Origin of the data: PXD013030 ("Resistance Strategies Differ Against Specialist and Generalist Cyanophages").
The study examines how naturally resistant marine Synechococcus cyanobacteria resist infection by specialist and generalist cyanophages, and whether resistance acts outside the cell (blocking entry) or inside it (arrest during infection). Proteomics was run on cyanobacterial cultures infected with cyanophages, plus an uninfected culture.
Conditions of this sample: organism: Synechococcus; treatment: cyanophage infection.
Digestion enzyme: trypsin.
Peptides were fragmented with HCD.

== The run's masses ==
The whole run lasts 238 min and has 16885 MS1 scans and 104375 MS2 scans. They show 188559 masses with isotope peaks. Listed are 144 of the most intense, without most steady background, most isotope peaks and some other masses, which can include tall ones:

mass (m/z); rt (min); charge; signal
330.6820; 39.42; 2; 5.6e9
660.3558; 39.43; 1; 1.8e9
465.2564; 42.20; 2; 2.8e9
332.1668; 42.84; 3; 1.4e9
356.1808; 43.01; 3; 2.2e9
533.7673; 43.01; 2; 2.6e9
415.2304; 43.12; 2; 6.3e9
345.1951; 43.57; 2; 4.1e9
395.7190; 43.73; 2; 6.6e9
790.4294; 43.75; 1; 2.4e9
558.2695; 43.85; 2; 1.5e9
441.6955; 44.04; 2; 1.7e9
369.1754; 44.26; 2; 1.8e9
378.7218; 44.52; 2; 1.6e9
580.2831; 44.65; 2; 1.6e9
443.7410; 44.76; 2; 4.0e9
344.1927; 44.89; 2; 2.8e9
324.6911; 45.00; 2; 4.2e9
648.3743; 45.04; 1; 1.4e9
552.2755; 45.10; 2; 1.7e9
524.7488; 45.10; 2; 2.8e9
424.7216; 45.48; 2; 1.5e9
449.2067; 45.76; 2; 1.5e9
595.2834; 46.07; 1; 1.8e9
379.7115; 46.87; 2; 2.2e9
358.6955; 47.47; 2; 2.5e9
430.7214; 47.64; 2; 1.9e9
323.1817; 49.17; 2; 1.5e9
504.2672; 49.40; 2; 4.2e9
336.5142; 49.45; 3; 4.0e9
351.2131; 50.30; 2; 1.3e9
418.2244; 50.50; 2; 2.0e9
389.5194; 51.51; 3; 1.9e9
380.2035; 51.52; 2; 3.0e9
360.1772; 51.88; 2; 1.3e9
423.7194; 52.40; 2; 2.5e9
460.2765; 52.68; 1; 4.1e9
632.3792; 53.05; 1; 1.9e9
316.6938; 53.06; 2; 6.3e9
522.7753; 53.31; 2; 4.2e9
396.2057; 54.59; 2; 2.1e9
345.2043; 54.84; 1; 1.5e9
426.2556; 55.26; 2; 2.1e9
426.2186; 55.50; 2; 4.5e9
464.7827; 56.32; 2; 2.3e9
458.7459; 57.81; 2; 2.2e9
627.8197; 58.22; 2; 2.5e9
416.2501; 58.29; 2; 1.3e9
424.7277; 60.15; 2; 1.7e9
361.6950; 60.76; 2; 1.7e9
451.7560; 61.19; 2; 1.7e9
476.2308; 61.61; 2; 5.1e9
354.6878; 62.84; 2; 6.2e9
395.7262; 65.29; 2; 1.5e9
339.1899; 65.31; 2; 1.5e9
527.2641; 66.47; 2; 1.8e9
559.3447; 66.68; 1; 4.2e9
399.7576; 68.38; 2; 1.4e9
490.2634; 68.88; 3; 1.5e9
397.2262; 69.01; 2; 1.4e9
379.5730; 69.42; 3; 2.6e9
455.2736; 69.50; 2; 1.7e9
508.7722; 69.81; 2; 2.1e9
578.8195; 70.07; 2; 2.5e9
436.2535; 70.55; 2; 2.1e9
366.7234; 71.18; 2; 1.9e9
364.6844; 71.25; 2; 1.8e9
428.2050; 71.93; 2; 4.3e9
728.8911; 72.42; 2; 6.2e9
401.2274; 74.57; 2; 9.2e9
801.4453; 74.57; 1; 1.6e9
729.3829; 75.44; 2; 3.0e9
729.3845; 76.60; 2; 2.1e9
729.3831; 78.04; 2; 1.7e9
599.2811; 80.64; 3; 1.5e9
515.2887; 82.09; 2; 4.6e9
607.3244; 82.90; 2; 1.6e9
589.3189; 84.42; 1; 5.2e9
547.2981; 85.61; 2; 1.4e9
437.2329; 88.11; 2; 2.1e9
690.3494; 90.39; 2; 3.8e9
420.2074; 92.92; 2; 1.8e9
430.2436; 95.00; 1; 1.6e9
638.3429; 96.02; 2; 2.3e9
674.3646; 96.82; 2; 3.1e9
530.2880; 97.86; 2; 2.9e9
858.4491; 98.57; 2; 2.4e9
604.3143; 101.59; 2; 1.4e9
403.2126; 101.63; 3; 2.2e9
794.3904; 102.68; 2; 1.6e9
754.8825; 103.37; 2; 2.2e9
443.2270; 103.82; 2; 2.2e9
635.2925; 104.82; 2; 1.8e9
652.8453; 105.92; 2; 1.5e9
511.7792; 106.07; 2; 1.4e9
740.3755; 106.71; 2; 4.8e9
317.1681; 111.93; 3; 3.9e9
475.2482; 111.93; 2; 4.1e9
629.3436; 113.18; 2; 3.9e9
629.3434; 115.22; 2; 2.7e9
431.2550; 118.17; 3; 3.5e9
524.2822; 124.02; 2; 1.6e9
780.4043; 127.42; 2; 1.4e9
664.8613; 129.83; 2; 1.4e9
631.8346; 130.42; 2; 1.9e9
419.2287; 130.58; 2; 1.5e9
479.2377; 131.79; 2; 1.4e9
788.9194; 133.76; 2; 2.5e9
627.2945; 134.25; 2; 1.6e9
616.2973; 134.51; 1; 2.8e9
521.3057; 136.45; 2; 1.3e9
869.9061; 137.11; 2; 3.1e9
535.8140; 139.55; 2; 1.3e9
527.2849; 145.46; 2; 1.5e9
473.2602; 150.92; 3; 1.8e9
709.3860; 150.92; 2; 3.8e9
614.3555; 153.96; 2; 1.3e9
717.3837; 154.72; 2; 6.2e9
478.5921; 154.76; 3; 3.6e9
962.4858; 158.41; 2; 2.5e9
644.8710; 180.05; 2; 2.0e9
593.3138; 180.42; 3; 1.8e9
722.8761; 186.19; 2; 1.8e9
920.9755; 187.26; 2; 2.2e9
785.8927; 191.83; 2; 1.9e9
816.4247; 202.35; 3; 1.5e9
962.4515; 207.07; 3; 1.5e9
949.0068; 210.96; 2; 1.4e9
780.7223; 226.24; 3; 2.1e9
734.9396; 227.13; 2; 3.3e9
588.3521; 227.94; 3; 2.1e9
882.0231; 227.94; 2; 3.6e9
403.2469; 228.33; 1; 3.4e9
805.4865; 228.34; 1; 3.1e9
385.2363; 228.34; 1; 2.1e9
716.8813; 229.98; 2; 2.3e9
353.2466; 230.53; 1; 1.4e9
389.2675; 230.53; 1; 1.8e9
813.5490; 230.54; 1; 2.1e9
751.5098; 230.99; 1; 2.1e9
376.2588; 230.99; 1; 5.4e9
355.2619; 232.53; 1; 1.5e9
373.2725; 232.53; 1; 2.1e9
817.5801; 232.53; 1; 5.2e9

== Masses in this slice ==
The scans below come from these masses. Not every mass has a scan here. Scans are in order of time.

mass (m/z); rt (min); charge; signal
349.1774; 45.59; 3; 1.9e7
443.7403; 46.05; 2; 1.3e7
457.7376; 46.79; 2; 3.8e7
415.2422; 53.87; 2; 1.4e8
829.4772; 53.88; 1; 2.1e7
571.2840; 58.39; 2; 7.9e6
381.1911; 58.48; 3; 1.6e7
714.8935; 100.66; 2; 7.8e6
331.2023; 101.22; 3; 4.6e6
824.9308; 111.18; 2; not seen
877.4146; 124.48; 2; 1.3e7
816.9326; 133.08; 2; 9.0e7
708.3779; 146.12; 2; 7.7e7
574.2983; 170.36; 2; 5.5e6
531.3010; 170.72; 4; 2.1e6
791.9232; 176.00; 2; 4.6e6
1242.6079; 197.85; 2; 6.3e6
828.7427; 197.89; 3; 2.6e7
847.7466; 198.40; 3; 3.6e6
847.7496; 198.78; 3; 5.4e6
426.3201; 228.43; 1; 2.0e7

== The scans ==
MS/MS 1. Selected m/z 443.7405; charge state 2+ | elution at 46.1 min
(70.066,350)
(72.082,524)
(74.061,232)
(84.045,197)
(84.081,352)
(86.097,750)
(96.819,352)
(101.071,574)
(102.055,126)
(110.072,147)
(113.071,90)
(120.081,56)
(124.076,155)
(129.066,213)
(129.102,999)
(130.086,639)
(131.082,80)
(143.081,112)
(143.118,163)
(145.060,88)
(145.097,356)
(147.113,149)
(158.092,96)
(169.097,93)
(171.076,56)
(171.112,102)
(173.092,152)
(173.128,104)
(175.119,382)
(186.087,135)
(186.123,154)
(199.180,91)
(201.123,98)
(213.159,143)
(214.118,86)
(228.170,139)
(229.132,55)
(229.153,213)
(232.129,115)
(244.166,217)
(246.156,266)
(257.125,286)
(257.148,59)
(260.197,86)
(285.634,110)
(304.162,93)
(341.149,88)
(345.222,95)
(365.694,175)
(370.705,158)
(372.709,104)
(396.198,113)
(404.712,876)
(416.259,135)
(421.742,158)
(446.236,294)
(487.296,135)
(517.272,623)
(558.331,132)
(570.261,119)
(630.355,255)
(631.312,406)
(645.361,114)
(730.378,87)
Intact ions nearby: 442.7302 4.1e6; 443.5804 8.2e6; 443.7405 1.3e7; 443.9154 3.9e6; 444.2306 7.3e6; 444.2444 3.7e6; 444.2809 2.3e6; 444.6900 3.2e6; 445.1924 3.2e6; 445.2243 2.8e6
Peptide: AGQIASSPR, 99%
Labelled peaks: 70.07 immonium P, 84.05 immonium Q-NH3, 86.10 immonium L/I, 101.07 a2, 129.07 b2, 158.09 y1-NH3, 175.12 y1, 229.13 a3, 257.13 b3, 370.71 y7-H2O(2+), 446.24 y4, 517.27 y5, 630.36 y6

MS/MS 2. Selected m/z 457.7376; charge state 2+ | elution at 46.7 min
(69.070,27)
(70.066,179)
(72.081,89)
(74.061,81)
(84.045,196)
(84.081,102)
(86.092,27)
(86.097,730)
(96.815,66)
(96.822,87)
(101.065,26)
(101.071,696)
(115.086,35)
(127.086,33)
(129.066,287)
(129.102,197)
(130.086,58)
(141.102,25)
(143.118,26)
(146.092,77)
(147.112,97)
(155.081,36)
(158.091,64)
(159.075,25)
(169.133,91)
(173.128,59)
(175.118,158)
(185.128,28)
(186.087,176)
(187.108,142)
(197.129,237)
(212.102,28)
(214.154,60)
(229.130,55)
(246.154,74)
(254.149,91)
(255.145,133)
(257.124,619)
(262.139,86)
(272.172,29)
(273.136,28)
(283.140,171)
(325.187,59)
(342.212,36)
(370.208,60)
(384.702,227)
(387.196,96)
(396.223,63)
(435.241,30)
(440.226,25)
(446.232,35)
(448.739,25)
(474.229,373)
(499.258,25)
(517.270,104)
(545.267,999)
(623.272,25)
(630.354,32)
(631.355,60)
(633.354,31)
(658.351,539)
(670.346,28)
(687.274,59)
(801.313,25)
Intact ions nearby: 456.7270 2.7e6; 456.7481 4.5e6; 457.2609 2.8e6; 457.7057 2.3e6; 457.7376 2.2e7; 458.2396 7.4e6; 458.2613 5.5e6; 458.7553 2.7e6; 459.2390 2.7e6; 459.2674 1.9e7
Relative to scan 1, the neutral mass is about 27.99 Da heavier. Recurring here: scan 1's b2, b3 and y1. Moved by the same mass: that scan's y4 to 474.23, y5 to 545.27, y6 to 658.35.
Peptide: AGQIASS(+27.99)PR, 85%
Labelled peaks: 70.07 immonium P, 84.05 immonium Q-NH3, 86.10 immonium L/I, 101.07 a2, 129.07 b2, 158.09 y1-NH3, 159.08 internal AS, 175.12 y1, 185.13 internal IA, 186.09 internal GQ, 229.13 a3, 255.15 y2-NH3, 257.12 b3, 272.17 y2, 273.14 y5(2+), 342.21 a4, 370.21 b4, 384.70 y7-H2O(2+), 387.20 y3, 474.23 y4, 545.27 y5, 658.35 y6

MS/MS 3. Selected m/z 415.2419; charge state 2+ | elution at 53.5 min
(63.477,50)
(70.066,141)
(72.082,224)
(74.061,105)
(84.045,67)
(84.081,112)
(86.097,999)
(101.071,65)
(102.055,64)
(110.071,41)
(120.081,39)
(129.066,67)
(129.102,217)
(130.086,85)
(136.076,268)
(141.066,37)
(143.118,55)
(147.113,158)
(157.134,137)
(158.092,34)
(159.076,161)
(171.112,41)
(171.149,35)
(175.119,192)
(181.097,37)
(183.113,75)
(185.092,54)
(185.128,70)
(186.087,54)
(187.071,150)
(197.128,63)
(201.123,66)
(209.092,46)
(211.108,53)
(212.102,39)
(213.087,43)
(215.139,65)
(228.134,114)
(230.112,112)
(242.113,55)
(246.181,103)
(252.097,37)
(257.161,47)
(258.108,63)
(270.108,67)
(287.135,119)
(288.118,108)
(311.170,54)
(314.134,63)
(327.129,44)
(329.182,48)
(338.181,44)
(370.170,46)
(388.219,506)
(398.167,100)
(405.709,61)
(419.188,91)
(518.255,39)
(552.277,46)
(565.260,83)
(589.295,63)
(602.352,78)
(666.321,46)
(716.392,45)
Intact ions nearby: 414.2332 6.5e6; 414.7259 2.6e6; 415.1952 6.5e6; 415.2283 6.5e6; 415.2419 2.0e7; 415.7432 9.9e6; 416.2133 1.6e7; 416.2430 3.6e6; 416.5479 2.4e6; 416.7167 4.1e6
Peptide: LNTIPGSK, 99%
Labelled peaks: 70.07 immonium P, 74.06 immonium T, 84.08 immonium K-NH3, 86.10 immonium L/I, 129.10 y1-H2O, 130.09 y1-NH3, 147.11 y1, 211.11 b2-NH3, 228.13 b2, 242.11 internal PGS, 311.17 b3-H2O, 329.18 b3, 388.22 y4, 602.35 y6, 716.39 y7

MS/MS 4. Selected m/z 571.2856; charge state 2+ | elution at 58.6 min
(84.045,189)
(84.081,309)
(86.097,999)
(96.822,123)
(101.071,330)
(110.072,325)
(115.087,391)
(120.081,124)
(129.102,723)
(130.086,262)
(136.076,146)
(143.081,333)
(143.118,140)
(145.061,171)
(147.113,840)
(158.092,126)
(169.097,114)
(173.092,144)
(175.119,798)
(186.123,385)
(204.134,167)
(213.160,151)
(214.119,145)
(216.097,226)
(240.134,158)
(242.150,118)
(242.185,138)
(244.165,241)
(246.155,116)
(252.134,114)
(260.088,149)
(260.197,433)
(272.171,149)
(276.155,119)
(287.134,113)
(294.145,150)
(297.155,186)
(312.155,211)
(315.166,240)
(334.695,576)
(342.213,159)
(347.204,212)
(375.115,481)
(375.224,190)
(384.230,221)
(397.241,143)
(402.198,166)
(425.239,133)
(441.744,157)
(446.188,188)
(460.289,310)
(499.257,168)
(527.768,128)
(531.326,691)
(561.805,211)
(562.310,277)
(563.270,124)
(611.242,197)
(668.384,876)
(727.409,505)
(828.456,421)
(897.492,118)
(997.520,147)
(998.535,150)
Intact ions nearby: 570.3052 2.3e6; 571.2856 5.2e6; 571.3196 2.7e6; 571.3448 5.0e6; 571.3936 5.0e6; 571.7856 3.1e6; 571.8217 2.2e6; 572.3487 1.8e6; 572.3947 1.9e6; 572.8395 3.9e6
Peptide: SGDDVHALTAR, 99%
Labelled peaks: 86.10 immonium L/I, 110.07 immonium H, 145.06 b2, 158.09 y1-NH3, 173.09 internal TA, 175.12 y1, 246.16 y2, 260.09 b3, 334.70 y6(2+), 347.20 y3, 375.12 b4, 375.22 y7-H2O(2+), 384.23 y7(2+), 441.74 y8(2+), 460.29 y4, 499.26 y9(2+), 527.77 y10(2+), 531.33 y5, 611.24 b6, 668.38 y6

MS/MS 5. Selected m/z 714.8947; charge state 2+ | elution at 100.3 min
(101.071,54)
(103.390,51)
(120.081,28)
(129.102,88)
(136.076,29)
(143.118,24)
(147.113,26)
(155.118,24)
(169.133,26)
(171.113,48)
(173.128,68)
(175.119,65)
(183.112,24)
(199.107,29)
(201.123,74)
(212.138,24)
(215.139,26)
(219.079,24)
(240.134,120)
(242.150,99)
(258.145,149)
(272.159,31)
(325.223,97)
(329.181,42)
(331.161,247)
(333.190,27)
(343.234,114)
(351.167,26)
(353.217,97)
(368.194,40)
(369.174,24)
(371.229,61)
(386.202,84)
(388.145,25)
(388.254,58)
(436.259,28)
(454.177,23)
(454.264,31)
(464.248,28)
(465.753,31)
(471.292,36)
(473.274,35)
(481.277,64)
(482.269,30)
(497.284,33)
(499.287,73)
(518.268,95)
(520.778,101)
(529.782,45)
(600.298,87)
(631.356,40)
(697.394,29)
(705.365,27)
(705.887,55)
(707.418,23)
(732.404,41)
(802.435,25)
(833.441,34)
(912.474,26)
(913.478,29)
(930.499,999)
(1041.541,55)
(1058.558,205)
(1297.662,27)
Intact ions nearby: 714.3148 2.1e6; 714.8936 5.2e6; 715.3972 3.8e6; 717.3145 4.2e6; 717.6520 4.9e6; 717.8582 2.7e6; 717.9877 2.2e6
Peptide: LGSIQPTTLGQASR, 99%
Labelled peaks: 101.07 immonium Q, 143.12 a2, 171.11 b2, 173.13 internal SI-CO, 175.12 y1, 183.11 internal SI-H2O, 199.11 internal PT, 201.12 internal SI, 215.14 internal TL, 240.13 b3-H2O, 242.15 internal IQ, 258.15 b3, 272.16 internal TLG, 329.18 internal SIQ, 333.19 y3, 343.23 a4, 353.22 b4-H2O, 371.23 b4, 386.20 internal GSIQ, 465.75 y9(2+), 471.29 a5, 481.28 b5-H2O, 499.29 b5, 518.27 y5, 520.78 y10-H2O(2+), 529.78 y10(2+), 631.36 y6, 697.39 b7, 705.89 precursor-H2O(2+), 732.40 y7, 833.44 y8, 913.48 y9-NH3, 930.50 y9, 1041.54 y10-NH3, 1058.56 y10

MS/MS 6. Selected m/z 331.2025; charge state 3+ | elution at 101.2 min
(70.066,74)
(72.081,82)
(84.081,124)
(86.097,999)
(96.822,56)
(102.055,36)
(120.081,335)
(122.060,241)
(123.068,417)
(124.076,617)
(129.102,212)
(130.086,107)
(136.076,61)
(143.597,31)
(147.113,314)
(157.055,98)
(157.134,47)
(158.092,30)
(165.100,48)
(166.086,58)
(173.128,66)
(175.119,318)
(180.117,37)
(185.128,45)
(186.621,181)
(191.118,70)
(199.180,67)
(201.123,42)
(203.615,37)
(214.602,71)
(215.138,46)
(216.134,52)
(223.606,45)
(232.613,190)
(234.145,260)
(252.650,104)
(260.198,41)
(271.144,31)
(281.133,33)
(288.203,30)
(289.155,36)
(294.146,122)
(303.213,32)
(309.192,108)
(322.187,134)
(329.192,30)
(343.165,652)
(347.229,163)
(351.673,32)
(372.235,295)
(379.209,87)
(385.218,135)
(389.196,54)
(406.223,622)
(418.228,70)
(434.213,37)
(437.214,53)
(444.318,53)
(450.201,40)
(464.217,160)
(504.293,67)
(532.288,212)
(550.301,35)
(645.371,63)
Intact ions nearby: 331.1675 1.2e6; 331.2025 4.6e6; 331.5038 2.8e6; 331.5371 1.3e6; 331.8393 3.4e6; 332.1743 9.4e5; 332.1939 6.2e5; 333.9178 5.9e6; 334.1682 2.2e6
Peptide: LRDFLISK, 99%
Labelled peaks: 84.08 immonium K-NH3, 86.10 immonium L/I, 120.08 immonium F, 129.10 y1-H2O, 130.09 y1-NH3, 147.11 y1, 216.13 y2-H2O, 234.15 y2, 347.23 y3, 385.22 b3, 504.29 a4, 532.29 b4, 645.37 b5

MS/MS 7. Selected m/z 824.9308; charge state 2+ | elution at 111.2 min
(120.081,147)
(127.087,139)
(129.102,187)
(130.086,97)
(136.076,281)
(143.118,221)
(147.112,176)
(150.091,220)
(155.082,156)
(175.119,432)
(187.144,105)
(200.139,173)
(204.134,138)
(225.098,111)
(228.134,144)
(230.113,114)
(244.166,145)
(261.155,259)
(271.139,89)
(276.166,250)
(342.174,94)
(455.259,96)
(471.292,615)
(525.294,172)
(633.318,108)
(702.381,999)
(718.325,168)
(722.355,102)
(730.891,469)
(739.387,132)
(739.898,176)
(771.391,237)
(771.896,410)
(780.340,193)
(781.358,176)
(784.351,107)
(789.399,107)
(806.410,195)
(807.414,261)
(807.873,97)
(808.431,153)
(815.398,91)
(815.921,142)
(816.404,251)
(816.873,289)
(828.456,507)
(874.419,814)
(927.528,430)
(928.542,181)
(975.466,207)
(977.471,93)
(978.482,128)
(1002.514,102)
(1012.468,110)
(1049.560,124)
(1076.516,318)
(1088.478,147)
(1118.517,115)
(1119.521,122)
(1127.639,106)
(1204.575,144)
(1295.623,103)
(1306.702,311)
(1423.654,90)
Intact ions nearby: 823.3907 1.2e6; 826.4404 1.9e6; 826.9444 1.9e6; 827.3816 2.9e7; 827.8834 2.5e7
Peptide: STGP(+15.99)YSLVTQQPLGGK, 50%
Labelled peaks: 129.10 y1-H2O, 130.09 y1-NH3, 136.08 immonium Y, 147.11 y1, 204.13 y2, 228.13 internal LGG, 261.16 y3, 455.26 y9-H2O(2+), 471.29 y5, 702.38 y13(2+), 730.89 y14(2+), 815.92 precursor-H2O(2+), 828.46 y8, 927.53 y9, 1127.64 y11

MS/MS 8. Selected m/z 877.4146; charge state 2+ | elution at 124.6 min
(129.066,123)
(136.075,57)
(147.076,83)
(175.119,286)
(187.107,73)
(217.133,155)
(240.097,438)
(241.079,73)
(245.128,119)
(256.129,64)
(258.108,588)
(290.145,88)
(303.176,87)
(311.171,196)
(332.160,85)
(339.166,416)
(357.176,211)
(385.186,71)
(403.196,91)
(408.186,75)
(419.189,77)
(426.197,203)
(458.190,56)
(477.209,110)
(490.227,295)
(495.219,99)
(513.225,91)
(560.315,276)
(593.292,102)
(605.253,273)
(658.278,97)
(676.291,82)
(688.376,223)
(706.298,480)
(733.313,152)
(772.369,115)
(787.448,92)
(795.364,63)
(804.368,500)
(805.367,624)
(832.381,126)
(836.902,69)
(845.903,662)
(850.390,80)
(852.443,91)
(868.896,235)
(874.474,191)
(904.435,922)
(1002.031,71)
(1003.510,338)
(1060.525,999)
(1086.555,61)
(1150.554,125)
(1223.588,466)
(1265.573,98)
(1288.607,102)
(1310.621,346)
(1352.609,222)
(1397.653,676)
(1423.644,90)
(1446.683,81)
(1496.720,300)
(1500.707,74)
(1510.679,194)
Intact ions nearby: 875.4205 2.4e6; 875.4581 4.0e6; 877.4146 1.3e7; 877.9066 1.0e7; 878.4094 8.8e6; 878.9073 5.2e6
Peptide: EQVSSYGVVVTDAEDR, 99%
Labelled peaks: 136.08 immonium Y, 175.12 y1, 187.11 internal VS, 240.10 b2-H2O, 241.08 b2-NH3, 258.11 b2, 290.15 y2, 339.17 b3-H2O, 357.18 b3, 419.19 y3, 426.20 b4-H2O, 490.23 y4, 513.23 b5-H2O, 605.25 y5, 676.29 b6-H2O, 706.30 y6, 733.31 b7-H2O, 805.37 y7, 832.38 b8-H2O, 850.39 b8, 868.90 precursor-NH3(2+), 904.44 y8, 1003.51 y9, 1060.53 y10, 1223.59 y11, 1310.62 y12, 1397.65 y13, 1446.68 b14-H2O, 1496.72 y14
Likely interfering peptide: FPSASDM(+15.99)ESVQGSIQR [z=2] - 245.13 b2, 303.18 y2, 332.16 b3, 403.20 b4, 560.32 y5, 688.38 y6, 874.47 y8, 1150.55 y10, 1265.57 y11, 1352.61 y12, 1423.64 y13, 1510.68 y14

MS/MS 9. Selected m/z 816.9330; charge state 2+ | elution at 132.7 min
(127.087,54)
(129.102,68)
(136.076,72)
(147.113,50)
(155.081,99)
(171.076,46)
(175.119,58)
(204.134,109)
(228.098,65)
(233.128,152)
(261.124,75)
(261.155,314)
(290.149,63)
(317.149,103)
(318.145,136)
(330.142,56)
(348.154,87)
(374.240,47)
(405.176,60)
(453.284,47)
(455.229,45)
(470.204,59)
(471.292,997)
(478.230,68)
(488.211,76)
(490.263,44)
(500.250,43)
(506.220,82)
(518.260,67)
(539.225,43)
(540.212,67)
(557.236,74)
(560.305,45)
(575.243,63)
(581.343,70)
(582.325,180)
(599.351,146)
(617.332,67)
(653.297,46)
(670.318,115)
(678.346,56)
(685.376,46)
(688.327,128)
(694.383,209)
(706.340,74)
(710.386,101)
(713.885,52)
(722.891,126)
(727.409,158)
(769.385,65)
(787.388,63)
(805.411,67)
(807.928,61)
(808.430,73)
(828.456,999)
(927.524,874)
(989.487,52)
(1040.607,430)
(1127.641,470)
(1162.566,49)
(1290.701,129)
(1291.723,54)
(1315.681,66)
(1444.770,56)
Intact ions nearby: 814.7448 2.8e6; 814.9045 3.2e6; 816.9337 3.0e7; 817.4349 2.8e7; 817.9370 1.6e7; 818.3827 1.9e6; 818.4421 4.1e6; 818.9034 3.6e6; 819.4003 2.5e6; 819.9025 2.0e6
Peptide: STGPYSLVTQQPLGGK, 99%
Labelled peaks: 127.09 internal GP-CO, 129.10 y1-H2O, 136.08 immonium Y, 147.11 y1, 155.08 internal GP, 171.08 b2-H2O, 204.13 y2, 228.10 b3-H2O, 233.13 internal PY-CO, 261.12 internal PY, 261.16 y3, 318.15 internal GPY, 330.14 internal PYS-H2O, 348.15 internal PYS, 374.24 y4, 405.18 internal GPYS, 471.29 y5, 478.23 a5, 488.21 b5-H2O, 506.22 b5, 560.31 internal PYSLV, 575.24 b6-H2O, 582.33 y6-NH3, 599.35 y6, 678.35 a7, 685.38 y13-H2O(2+), 688.33 b7-H2O, 694.38 y13(2+), 706.34 b7, 710.39 y7-NH3, 713.89 y14-H2O(2+), 722.89 y14(2+), 727.41 y7, 805.41 b8, 807.93 precursor-H2O(2+), 808.43 precursor-H2O(2+)+i, 828.46 y8, 927.52 y9, 1040.61 y10, 1127.64 y11, 1162.57 b11, 1290.70 y12, 1444.77 y14

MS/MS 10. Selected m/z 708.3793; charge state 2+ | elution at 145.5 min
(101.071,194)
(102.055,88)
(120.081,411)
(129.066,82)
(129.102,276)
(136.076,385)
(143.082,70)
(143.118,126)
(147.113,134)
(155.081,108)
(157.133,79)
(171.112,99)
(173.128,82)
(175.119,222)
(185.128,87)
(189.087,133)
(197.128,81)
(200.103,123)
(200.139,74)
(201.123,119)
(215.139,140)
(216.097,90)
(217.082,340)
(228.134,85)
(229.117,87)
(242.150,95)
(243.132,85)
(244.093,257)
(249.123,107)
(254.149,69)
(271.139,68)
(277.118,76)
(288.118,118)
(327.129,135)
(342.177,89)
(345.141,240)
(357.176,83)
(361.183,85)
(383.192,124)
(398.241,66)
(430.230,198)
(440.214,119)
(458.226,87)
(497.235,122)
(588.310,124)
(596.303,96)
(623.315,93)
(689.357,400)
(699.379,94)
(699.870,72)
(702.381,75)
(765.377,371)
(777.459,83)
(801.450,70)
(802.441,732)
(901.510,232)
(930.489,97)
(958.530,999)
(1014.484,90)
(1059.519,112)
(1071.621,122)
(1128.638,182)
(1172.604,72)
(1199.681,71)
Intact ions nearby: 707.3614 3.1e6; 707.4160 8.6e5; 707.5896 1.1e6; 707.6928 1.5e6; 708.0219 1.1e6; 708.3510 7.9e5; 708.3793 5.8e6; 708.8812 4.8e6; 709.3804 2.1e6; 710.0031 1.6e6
Peptide: SEAGLGVITNLGER, 99%
Labelled peaks: 101.07 internal AG-CO, 102.06 immonium E, 129.07 internal AG, 143.12 internal GL-CO, 171.11 internal GL, 175.12 y1, 189.09 a2, 197.13 internal IT-H2O, 200.14 internal NL-CO, 215.14 internal IT, 216.10 internal TN, 217.08 b2, 228.13 internal NL, 242.15 internal AGL, 288.12 b3, 327.13 b4-H2O, 345.14 b4, 361.18 y3, 430.23 a5, 440.21 b5-H2O, 458.23 b5, 497.24 b6-H2O, 588.31 y5, 596.30 b7-H2O, 689.36 y6, 699.38 precursor-H2O(2+), 699.87 precursor-NH3(2+), 802.44 y7, 901.51 y8, 958.53 y9, 1071.62 y10, 1128.64 y11, 1199.68 y12

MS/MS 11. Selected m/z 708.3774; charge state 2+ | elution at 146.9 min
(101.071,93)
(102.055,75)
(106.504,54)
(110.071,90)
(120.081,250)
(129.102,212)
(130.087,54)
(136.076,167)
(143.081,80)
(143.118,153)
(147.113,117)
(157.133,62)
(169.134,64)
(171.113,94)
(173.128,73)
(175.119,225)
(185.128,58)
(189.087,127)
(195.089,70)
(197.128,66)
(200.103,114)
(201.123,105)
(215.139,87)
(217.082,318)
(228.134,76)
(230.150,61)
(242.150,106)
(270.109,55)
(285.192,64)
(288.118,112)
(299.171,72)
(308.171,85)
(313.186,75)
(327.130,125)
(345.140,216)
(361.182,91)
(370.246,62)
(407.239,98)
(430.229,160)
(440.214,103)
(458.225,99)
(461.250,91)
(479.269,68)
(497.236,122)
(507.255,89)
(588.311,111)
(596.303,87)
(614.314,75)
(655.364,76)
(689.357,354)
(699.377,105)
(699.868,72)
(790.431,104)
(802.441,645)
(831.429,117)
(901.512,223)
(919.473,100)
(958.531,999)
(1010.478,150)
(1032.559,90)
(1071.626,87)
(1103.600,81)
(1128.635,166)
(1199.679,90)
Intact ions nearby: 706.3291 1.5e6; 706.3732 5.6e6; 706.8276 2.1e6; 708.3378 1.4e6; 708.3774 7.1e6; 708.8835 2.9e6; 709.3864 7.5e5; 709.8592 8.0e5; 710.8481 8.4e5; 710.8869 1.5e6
The same precursor as scan 10. Shared peaks include that scan's y3, y5, y6, y7, y8, y9, y11 and y12.
Peptide: SEAGLGVITNLGER, 99%
Labelled peaks: 102.06 immonium E, 143.12 internal GL-CO, 171.11 internal GL, 175.12 y1, 189.09 a2, 197.13 internal IT-H2O, 215.14 internal IT, 217.08 b2, 228.13 internal NL, 242.15 internal AGL, 270.11 b3-H2O, 288.12 b3, 299.17 internal AGLG, 327.13 b4-H2O, 345.14 b4, 361.18 y3, 430.23 a5, 440.21 b5-H2O, 458.23 b5, 497.24 b6-H2O, 588.31 y5, 596.30 b7-H2O, 614.31 b7, 689.36 y6, 699.38 precursor-H2O(2+), 699.87 precursor-NH3(2+), 802.44 y7, 901.51 y8, 958.53 y9, 1128.64 y11, 1199.68 y12

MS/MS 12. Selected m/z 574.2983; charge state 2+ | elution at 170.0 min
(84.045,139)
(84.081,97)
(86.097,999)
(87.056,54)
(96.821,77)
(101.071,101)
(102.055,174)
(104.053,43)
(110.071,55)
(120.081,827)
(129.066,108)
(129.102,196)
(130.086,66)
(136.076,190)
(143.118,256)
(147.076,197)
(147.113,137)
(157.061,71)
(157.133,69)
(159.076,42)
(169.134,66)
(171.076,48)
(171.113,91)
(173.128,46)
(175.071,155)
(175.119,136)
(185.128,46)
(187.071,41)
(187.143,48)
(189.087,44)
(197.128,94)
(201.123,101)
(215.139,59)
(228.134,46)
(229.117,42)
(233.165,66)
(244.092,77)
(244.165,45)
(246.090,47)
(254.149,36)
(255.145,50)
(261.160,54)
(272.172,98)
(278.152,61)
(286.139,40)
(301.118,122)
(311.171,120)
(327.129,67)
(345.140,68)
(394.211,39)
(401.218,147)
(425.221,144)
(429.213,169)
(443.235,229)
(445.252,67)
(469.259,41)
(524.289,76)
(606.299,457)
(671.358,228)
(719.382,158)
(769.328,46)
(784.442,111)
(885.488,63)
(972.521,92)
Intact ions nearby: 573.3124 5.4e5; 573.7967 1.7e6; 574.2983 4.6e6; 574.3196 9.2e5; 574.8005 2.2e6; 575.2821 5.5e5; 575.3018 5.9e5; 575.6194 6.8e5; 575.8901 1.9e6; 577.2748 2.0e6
Peptide: (-17.03)-QGLFLYGNPR, 99%
Labelled peaks: 84.05 a1, 86.10 immonium L/I, 87.06 immonium N, 101.07 immonium Q, 120.08 immonium F, 136.08 immonium Y, 143.12 internal GL-CO, 171.11 internal GL, 175.12 y1, 233.17 internal LF-CO, 254.15 a3, 255.15 y2-NH3, 261.16 internal LF, 272.17 y2, 401.22 a4, 429.21 b4, 443.24 y4, 524.29 b5-H2O, 606.30 y5, 719.38 y6

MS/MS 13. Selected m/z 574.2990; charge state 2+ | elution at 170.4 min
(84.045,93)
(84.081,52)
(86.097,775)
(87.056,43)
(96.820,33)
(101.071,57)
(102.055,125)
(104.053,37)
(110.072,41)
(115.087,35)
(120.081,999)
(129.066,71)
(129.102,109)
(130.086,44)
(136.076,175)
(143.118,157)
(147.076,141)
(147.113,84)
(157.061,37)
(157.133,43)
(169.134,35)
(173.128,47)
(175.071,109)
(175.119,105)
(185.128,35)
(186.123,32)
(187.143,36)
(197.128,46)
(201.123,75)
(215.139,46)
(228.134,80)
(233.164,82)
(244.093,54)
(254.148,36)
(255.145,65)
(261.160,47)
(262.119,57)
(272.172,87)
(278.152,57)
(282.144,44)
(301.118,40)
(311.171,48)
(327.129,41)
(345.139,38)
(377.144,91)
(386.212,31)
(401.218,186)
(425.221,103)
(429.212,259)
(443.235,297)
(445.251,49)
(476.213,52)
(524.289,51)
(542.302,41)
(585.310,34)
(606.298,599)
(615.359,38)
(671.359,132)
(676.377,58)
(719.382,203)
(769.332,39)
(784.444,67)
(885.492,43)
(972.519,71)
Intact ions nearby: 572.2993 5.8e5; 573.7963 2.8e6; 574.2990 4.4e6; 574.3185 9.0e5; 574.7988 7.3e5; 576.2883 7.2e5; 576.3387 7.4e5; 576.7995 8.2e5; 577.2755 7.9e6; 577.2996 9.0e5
The same precursor as scan 12 and at about the same time. The peaks in common include scan 12's b4, y1, y2, y4, y5 and y6.
Peptide: (-17.03)-QGLFLYGNPR, 99%
Labelled peaks: 84.05 a1, 86.10 immonium L/I, 87.06 immonium N, 101.07 immonium Q, 120.08 immonium F, 136.08 immonium Y, 175.12 y1, 233.16 internal LF-CO, 254.15 a3, 255.15 y2-NH3, 261.16 internal LF, 272.17 y2, 282.14 b3, 386.21 y3, 401.22 a4, 425.22 y4-H2O, 429.21 b4, 443.24 y4, 524.29 b5-H2O, 542.30 b5, 606.30 y5, 719.38 y6

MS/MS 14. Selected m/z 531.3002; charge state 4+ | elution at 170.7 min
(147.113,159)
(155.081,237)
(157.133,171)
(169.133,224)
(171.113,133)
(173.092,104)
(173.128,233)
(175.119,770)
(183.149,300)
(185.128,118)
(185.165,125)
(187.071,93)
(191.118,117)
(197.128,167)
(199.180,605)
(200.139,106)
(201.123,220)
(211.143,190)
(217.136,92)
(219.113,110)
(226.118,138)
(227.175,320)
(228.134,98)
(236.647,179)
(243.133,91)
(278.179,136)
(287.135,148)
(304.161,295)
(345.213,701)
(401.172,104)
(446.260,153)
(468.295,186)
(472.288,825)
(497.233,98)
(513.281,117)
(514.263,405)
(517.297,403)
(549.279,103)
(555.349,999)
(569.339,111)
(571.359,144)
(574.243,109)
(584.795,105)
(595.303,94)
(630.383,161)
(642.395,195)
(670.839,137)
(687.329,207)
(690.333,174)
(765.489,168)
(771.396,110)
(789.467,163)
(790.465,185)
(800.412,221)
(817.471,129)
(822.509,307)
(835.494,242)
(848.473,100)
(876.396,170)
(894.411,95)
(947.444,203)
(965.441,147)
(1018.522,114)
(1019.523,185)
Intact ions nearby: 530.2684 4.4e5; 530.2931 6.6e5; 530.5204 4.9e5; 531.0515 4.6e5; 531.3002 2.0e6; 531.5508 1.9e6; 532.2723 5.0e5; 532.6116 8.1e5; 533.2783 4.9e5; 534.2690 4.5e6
Peptide: IIETADQTAATAIGPIPLPTK selected as M+1, 90%
Labelled peaks: 147.11 y1, 199.18 a2, 227.18 b2, 278.18 y5(2+), 345.21 y3, 468.30 y9(2+), 555.35 y5, 765.49 y7, 771.40 b7, 822.51 y8

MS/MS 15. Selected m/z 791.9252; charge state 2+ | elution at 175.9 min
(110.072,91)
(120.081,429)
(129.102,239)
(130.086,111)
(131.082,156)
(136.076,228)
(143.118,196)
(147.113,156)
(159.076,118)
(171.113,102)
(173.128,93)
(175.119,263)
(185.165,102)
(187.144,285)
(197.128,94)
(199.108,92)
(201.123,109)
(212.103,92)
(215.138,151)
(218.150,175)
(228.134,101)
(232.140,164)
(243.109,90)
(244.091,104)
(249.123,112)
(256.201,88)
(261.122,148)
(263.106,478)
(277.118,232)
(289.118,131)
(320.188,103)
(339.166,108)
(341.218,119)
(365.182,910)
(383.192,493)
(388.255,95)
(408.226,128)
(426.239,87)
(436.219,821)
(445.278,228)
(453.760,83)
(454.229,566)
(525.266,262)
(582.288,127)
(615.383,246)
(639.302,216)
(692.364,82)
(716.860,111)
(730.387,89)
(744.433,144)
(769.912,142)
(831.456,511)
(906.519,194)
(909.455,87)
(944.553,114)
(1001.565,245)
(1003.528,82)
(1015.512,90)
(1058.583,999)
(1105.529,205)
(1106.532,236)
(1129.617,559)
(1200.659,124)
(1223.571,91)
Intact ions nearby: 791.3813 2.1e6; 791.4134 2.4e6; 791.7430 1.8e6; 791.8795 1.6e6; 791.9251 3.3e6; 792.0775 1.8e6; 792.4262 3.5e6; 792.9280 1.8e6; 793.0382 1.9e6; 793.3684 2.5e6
Peptide: (-17.03)-QLGTAAGGLSEGLGGIAK, 99%
Labelled peaks: 129.10 y1-H2O, 130.09 y1-NH3, 131.08 internal GT-CO, 143.12 internal LG-CO, 147.11 y1, 159.08 internal GT, 171.11 internal LG, 197.13 a2, 201.12 y2-NH3, 218.15 y2, 228.13 internal GGL, 341.22 internal LGGI, 365.18 b4-H2O, 383.19 b4, 388.26 y4, 436.22 b5-H2O, 445.28 y5, 454.23 b5, 525.27 b6, 582.29 b7, 615.38 y7, 831.46 y9, 1001.57 y11, 1058.58 y12, 1129.62 y13, 1200.66 y14

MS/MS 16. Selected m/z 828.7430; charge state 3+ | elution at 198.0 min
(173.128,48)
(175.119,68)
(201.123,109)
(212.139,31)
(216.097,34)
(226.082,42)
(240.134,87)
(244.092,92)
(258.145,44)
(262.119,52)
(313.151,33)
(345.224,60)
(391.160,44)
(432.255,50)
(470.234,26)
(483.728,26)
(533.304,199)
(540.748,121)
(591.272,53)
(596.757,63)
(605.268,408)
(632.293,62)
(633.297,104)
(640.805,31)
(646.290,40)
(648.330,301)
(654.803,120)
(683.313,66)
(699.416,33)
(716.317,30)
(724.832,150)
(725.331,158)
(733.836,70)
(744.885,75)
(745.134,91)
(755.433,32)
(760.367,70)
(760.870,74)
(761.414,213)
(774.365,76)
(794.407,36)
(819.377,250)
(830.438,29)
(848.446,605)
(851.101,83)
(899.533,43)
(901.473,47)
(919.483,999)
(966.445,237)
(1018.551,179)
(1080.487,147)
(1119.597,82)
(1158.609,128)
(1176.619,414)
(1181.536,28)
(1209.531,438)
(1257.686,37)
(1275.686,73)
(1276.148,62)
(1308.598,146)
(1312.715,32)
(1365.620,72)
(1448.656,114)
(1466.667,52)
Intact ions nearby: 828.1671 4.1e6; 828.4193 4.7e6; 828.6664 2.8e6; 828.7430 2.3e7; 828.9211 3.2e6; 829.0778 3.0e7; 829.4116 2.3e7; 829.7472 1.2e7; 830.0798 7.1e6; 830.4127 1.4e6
Peptide: RPESYWFNEVGTVASIDTSGIR, 99%
Labelled peaks: 173.13 internal TV-CO, 175.12 y1, 201.12 internal TV, 216.10 internal NE-CO, 226.08 internal NE-H2O, 240.13 internal VGT-H2O, 244.09 internal NE, 258.15 internal VGT, 262.12 internal FN, 345.22 y3, 391.16 internal FNE, 432.26 y4, 470.23 b4, 483.73 b7(2+), 533.30 y5, 540.75 b8(2+), 596.76 b9-NH3(2+), 605.27 b9(2+), 633.30 b5, 646.29 b10-NH3(2+), 648.33 y6, 654.80 b10(2+), 683.31 b11(2+), 724.83 b12-H2O(2+), 725.33 b12-H2O(2+)+i, 733.84 b12(2+), 761.41 y7, 774.37 b13-H2O(2+), 819.38 b6, 830.44 y8-H2O, 848.45 y8, 901.47 y9-H2O, 919.48 y9, 966.45 b7, 1018.55 y10, 1080.49 b8, 1119.60 y11, 1158.61 y12-H2O, 1176.62 y12, 1181.54 a9, 1209.53 b9, 1257.69 y13-H2O, 1275.69 y13, 1308.60 b10, 1365.62 b11, 1448.66 b12-H2O, 1466.67 b12

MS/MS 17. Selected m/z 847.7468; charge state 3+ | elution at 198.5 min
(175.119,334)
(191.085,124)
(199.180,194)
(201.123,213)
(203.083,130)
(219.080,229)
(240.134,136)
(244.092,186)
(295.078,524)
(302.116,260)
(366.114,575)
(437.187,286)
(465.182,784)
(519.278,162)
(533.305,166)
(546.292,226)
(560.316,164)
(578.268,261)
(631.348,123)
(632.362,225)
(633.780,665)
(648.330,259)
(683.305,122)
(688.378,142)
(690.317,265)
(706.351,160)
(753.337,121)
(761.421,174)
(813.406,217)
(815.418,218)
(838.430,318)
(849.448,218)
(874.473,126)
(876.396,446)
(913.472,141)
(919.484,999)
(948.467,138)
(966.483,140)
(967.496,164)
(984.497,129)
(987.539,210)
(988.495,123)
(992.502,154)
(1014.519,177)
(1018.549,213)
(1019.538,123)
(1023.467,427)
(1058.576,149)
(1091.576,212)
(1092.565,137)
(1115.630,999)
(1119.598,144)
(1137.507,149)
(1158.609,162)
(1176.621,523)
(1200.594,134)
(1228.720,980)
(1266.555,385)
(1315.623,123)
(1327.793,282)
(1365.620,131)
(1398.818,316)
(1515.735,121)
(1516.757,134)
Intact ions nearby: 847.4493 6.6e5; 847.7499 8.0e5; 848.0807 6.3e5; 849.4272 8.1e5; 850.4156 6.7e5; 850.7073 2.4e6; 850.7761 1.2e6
Peptide: (+57.02)-RPESYWFNEVGTVASIDTSGIR, 40%; else RPE(+57.02)SYWFNEVGTVASIDTSGIR, 15%
Labelled peaks, taking the likeliest candidate: 175.12 y1, 533.31 y5, 633.78 b9(2+), 648.33 y6, 690.32 b5, 753.34 b12-H2O(2+), 761.42 y7, 876.40 b6, 919.48 y9, 1018.55 y10, 1023.47 b7, 1119.60 y11, 1137.51 b8, 1158.61 y12-H2O, 1176.62 y12, 1266.56 b9, 1365.62 b10

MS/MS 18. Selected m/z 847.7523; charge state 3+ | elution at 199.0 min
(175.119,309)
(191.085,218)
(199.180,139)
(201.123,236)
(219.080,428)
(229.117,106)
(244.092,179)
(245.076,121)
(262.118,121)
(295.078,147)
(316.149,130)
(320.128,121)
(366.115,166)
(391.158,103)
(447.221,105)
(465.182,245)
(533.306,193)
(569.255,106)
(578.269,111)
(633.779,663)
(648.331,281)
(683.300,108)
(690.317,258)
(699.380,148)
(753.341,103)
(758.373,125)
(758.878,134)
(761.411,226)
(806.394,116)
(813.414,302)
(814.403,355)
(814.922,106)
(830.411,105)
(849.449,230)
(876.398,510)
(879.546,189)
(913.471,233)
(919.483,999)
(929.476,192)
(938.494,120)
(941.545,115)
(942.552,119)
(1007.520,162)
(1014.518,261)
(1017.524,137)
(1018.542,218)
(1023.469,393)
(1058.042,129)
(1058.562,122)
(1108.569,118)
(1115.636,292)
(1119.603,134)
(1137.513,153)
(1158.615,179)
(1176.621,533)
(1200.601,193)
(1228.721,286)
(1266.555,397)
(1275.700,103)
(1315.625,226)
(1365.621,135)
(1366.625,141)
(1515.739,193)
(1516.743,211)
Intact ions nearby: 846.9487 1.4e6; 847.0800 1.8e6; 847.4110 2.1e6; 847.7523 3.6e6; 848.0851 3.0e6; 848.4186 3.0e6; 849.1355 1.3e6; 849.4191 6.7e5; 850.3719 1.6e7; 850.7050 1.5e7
Compared with scan 16, this peptide measures about 57.03 Da heavier. The peaks in common include that scan's y5, y6, y7, y9, y10, y11, y12 and y13. Moved by the same mass, divided by the ion's charge: scan 16's b5 to 690.32, b6 to 876.40, b7 to 1023.47, b8 to 1137.51, b8(2+) to 569.26.
Peptide: (+57.02)-RPESYWFNEVGTVASIDTSGIR, 50%; else RPE(+57.02)SYWFNEVGTVASIDTSGIR, 10%
Labelled peaks, taking the likeliest candidate: 175.12 y1, 201.12 internal TV, 229.12 internal EV, 244.09 internal NE, 262.12 internal FN, 316.15 internal SID, 391.16 internal FNE, 533.31 y5, 569.26 b8(2+), 633.78 b9(2+), 648.33 y6, 690.32 b5, 753.34 b12-H2O(2+), 761.41 y7, 876.40 b6, 919.48 y9, 1018.54 y10, 1023.47 b7, 1119.60 y11, 1137.51 b8, 1158.62 y12-H2O, 1176.62 y12, 1266.56 b9, 1275.70 y13, 1365.62 b10, 1366.63 b10+i

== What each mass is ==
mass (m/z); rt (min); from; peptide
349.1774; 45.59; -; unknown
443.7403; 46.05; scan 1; AGQIASSPR
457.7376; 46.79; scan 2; AGQIASS(+27.99)PR
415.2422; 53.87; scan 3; LNTIPGSK
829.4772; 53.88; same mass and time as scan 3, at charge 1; LNTIPGSK
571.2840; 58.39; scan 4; SGDDVHALTAR
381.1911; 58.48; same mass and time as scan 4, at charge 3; SGDDVHALTAR
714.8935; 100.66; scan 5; LGSIQPTTLGQASR
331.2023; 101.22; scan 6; LRDFLISK
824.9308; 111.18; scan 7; STGP(+15.99)YSLVTQQPLGGK (uncertain)
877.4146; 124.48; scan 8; EQVSSYGVVVTDAEDR
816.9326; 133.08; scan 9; STGPYSLVTQQPLGGK
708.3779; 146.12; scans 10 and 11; SEAGLGVITNLGER
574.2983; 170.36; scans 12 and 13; (-17.03)-QGLFLYGNPR
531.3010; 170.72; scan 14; IIETADQTAATAIGPIPLPTK selected as M+1
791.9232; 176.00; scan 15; (-17.03)-QLGTAAGGLSEGLGGIAK
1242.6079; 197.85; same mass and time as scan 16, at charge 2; RPESYWFNEVGTVASIDTSGIR
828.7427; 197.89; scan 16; RPESYWFNEVGTVASIDTSGIR
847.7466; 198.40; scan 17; (+57.02)-RPESYWFNEVGTVASIDTSGIR (only a guess)
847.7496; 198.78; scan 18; (+57.02)-RPESYWFNEVGTVASIDTSGIR (uncertain)
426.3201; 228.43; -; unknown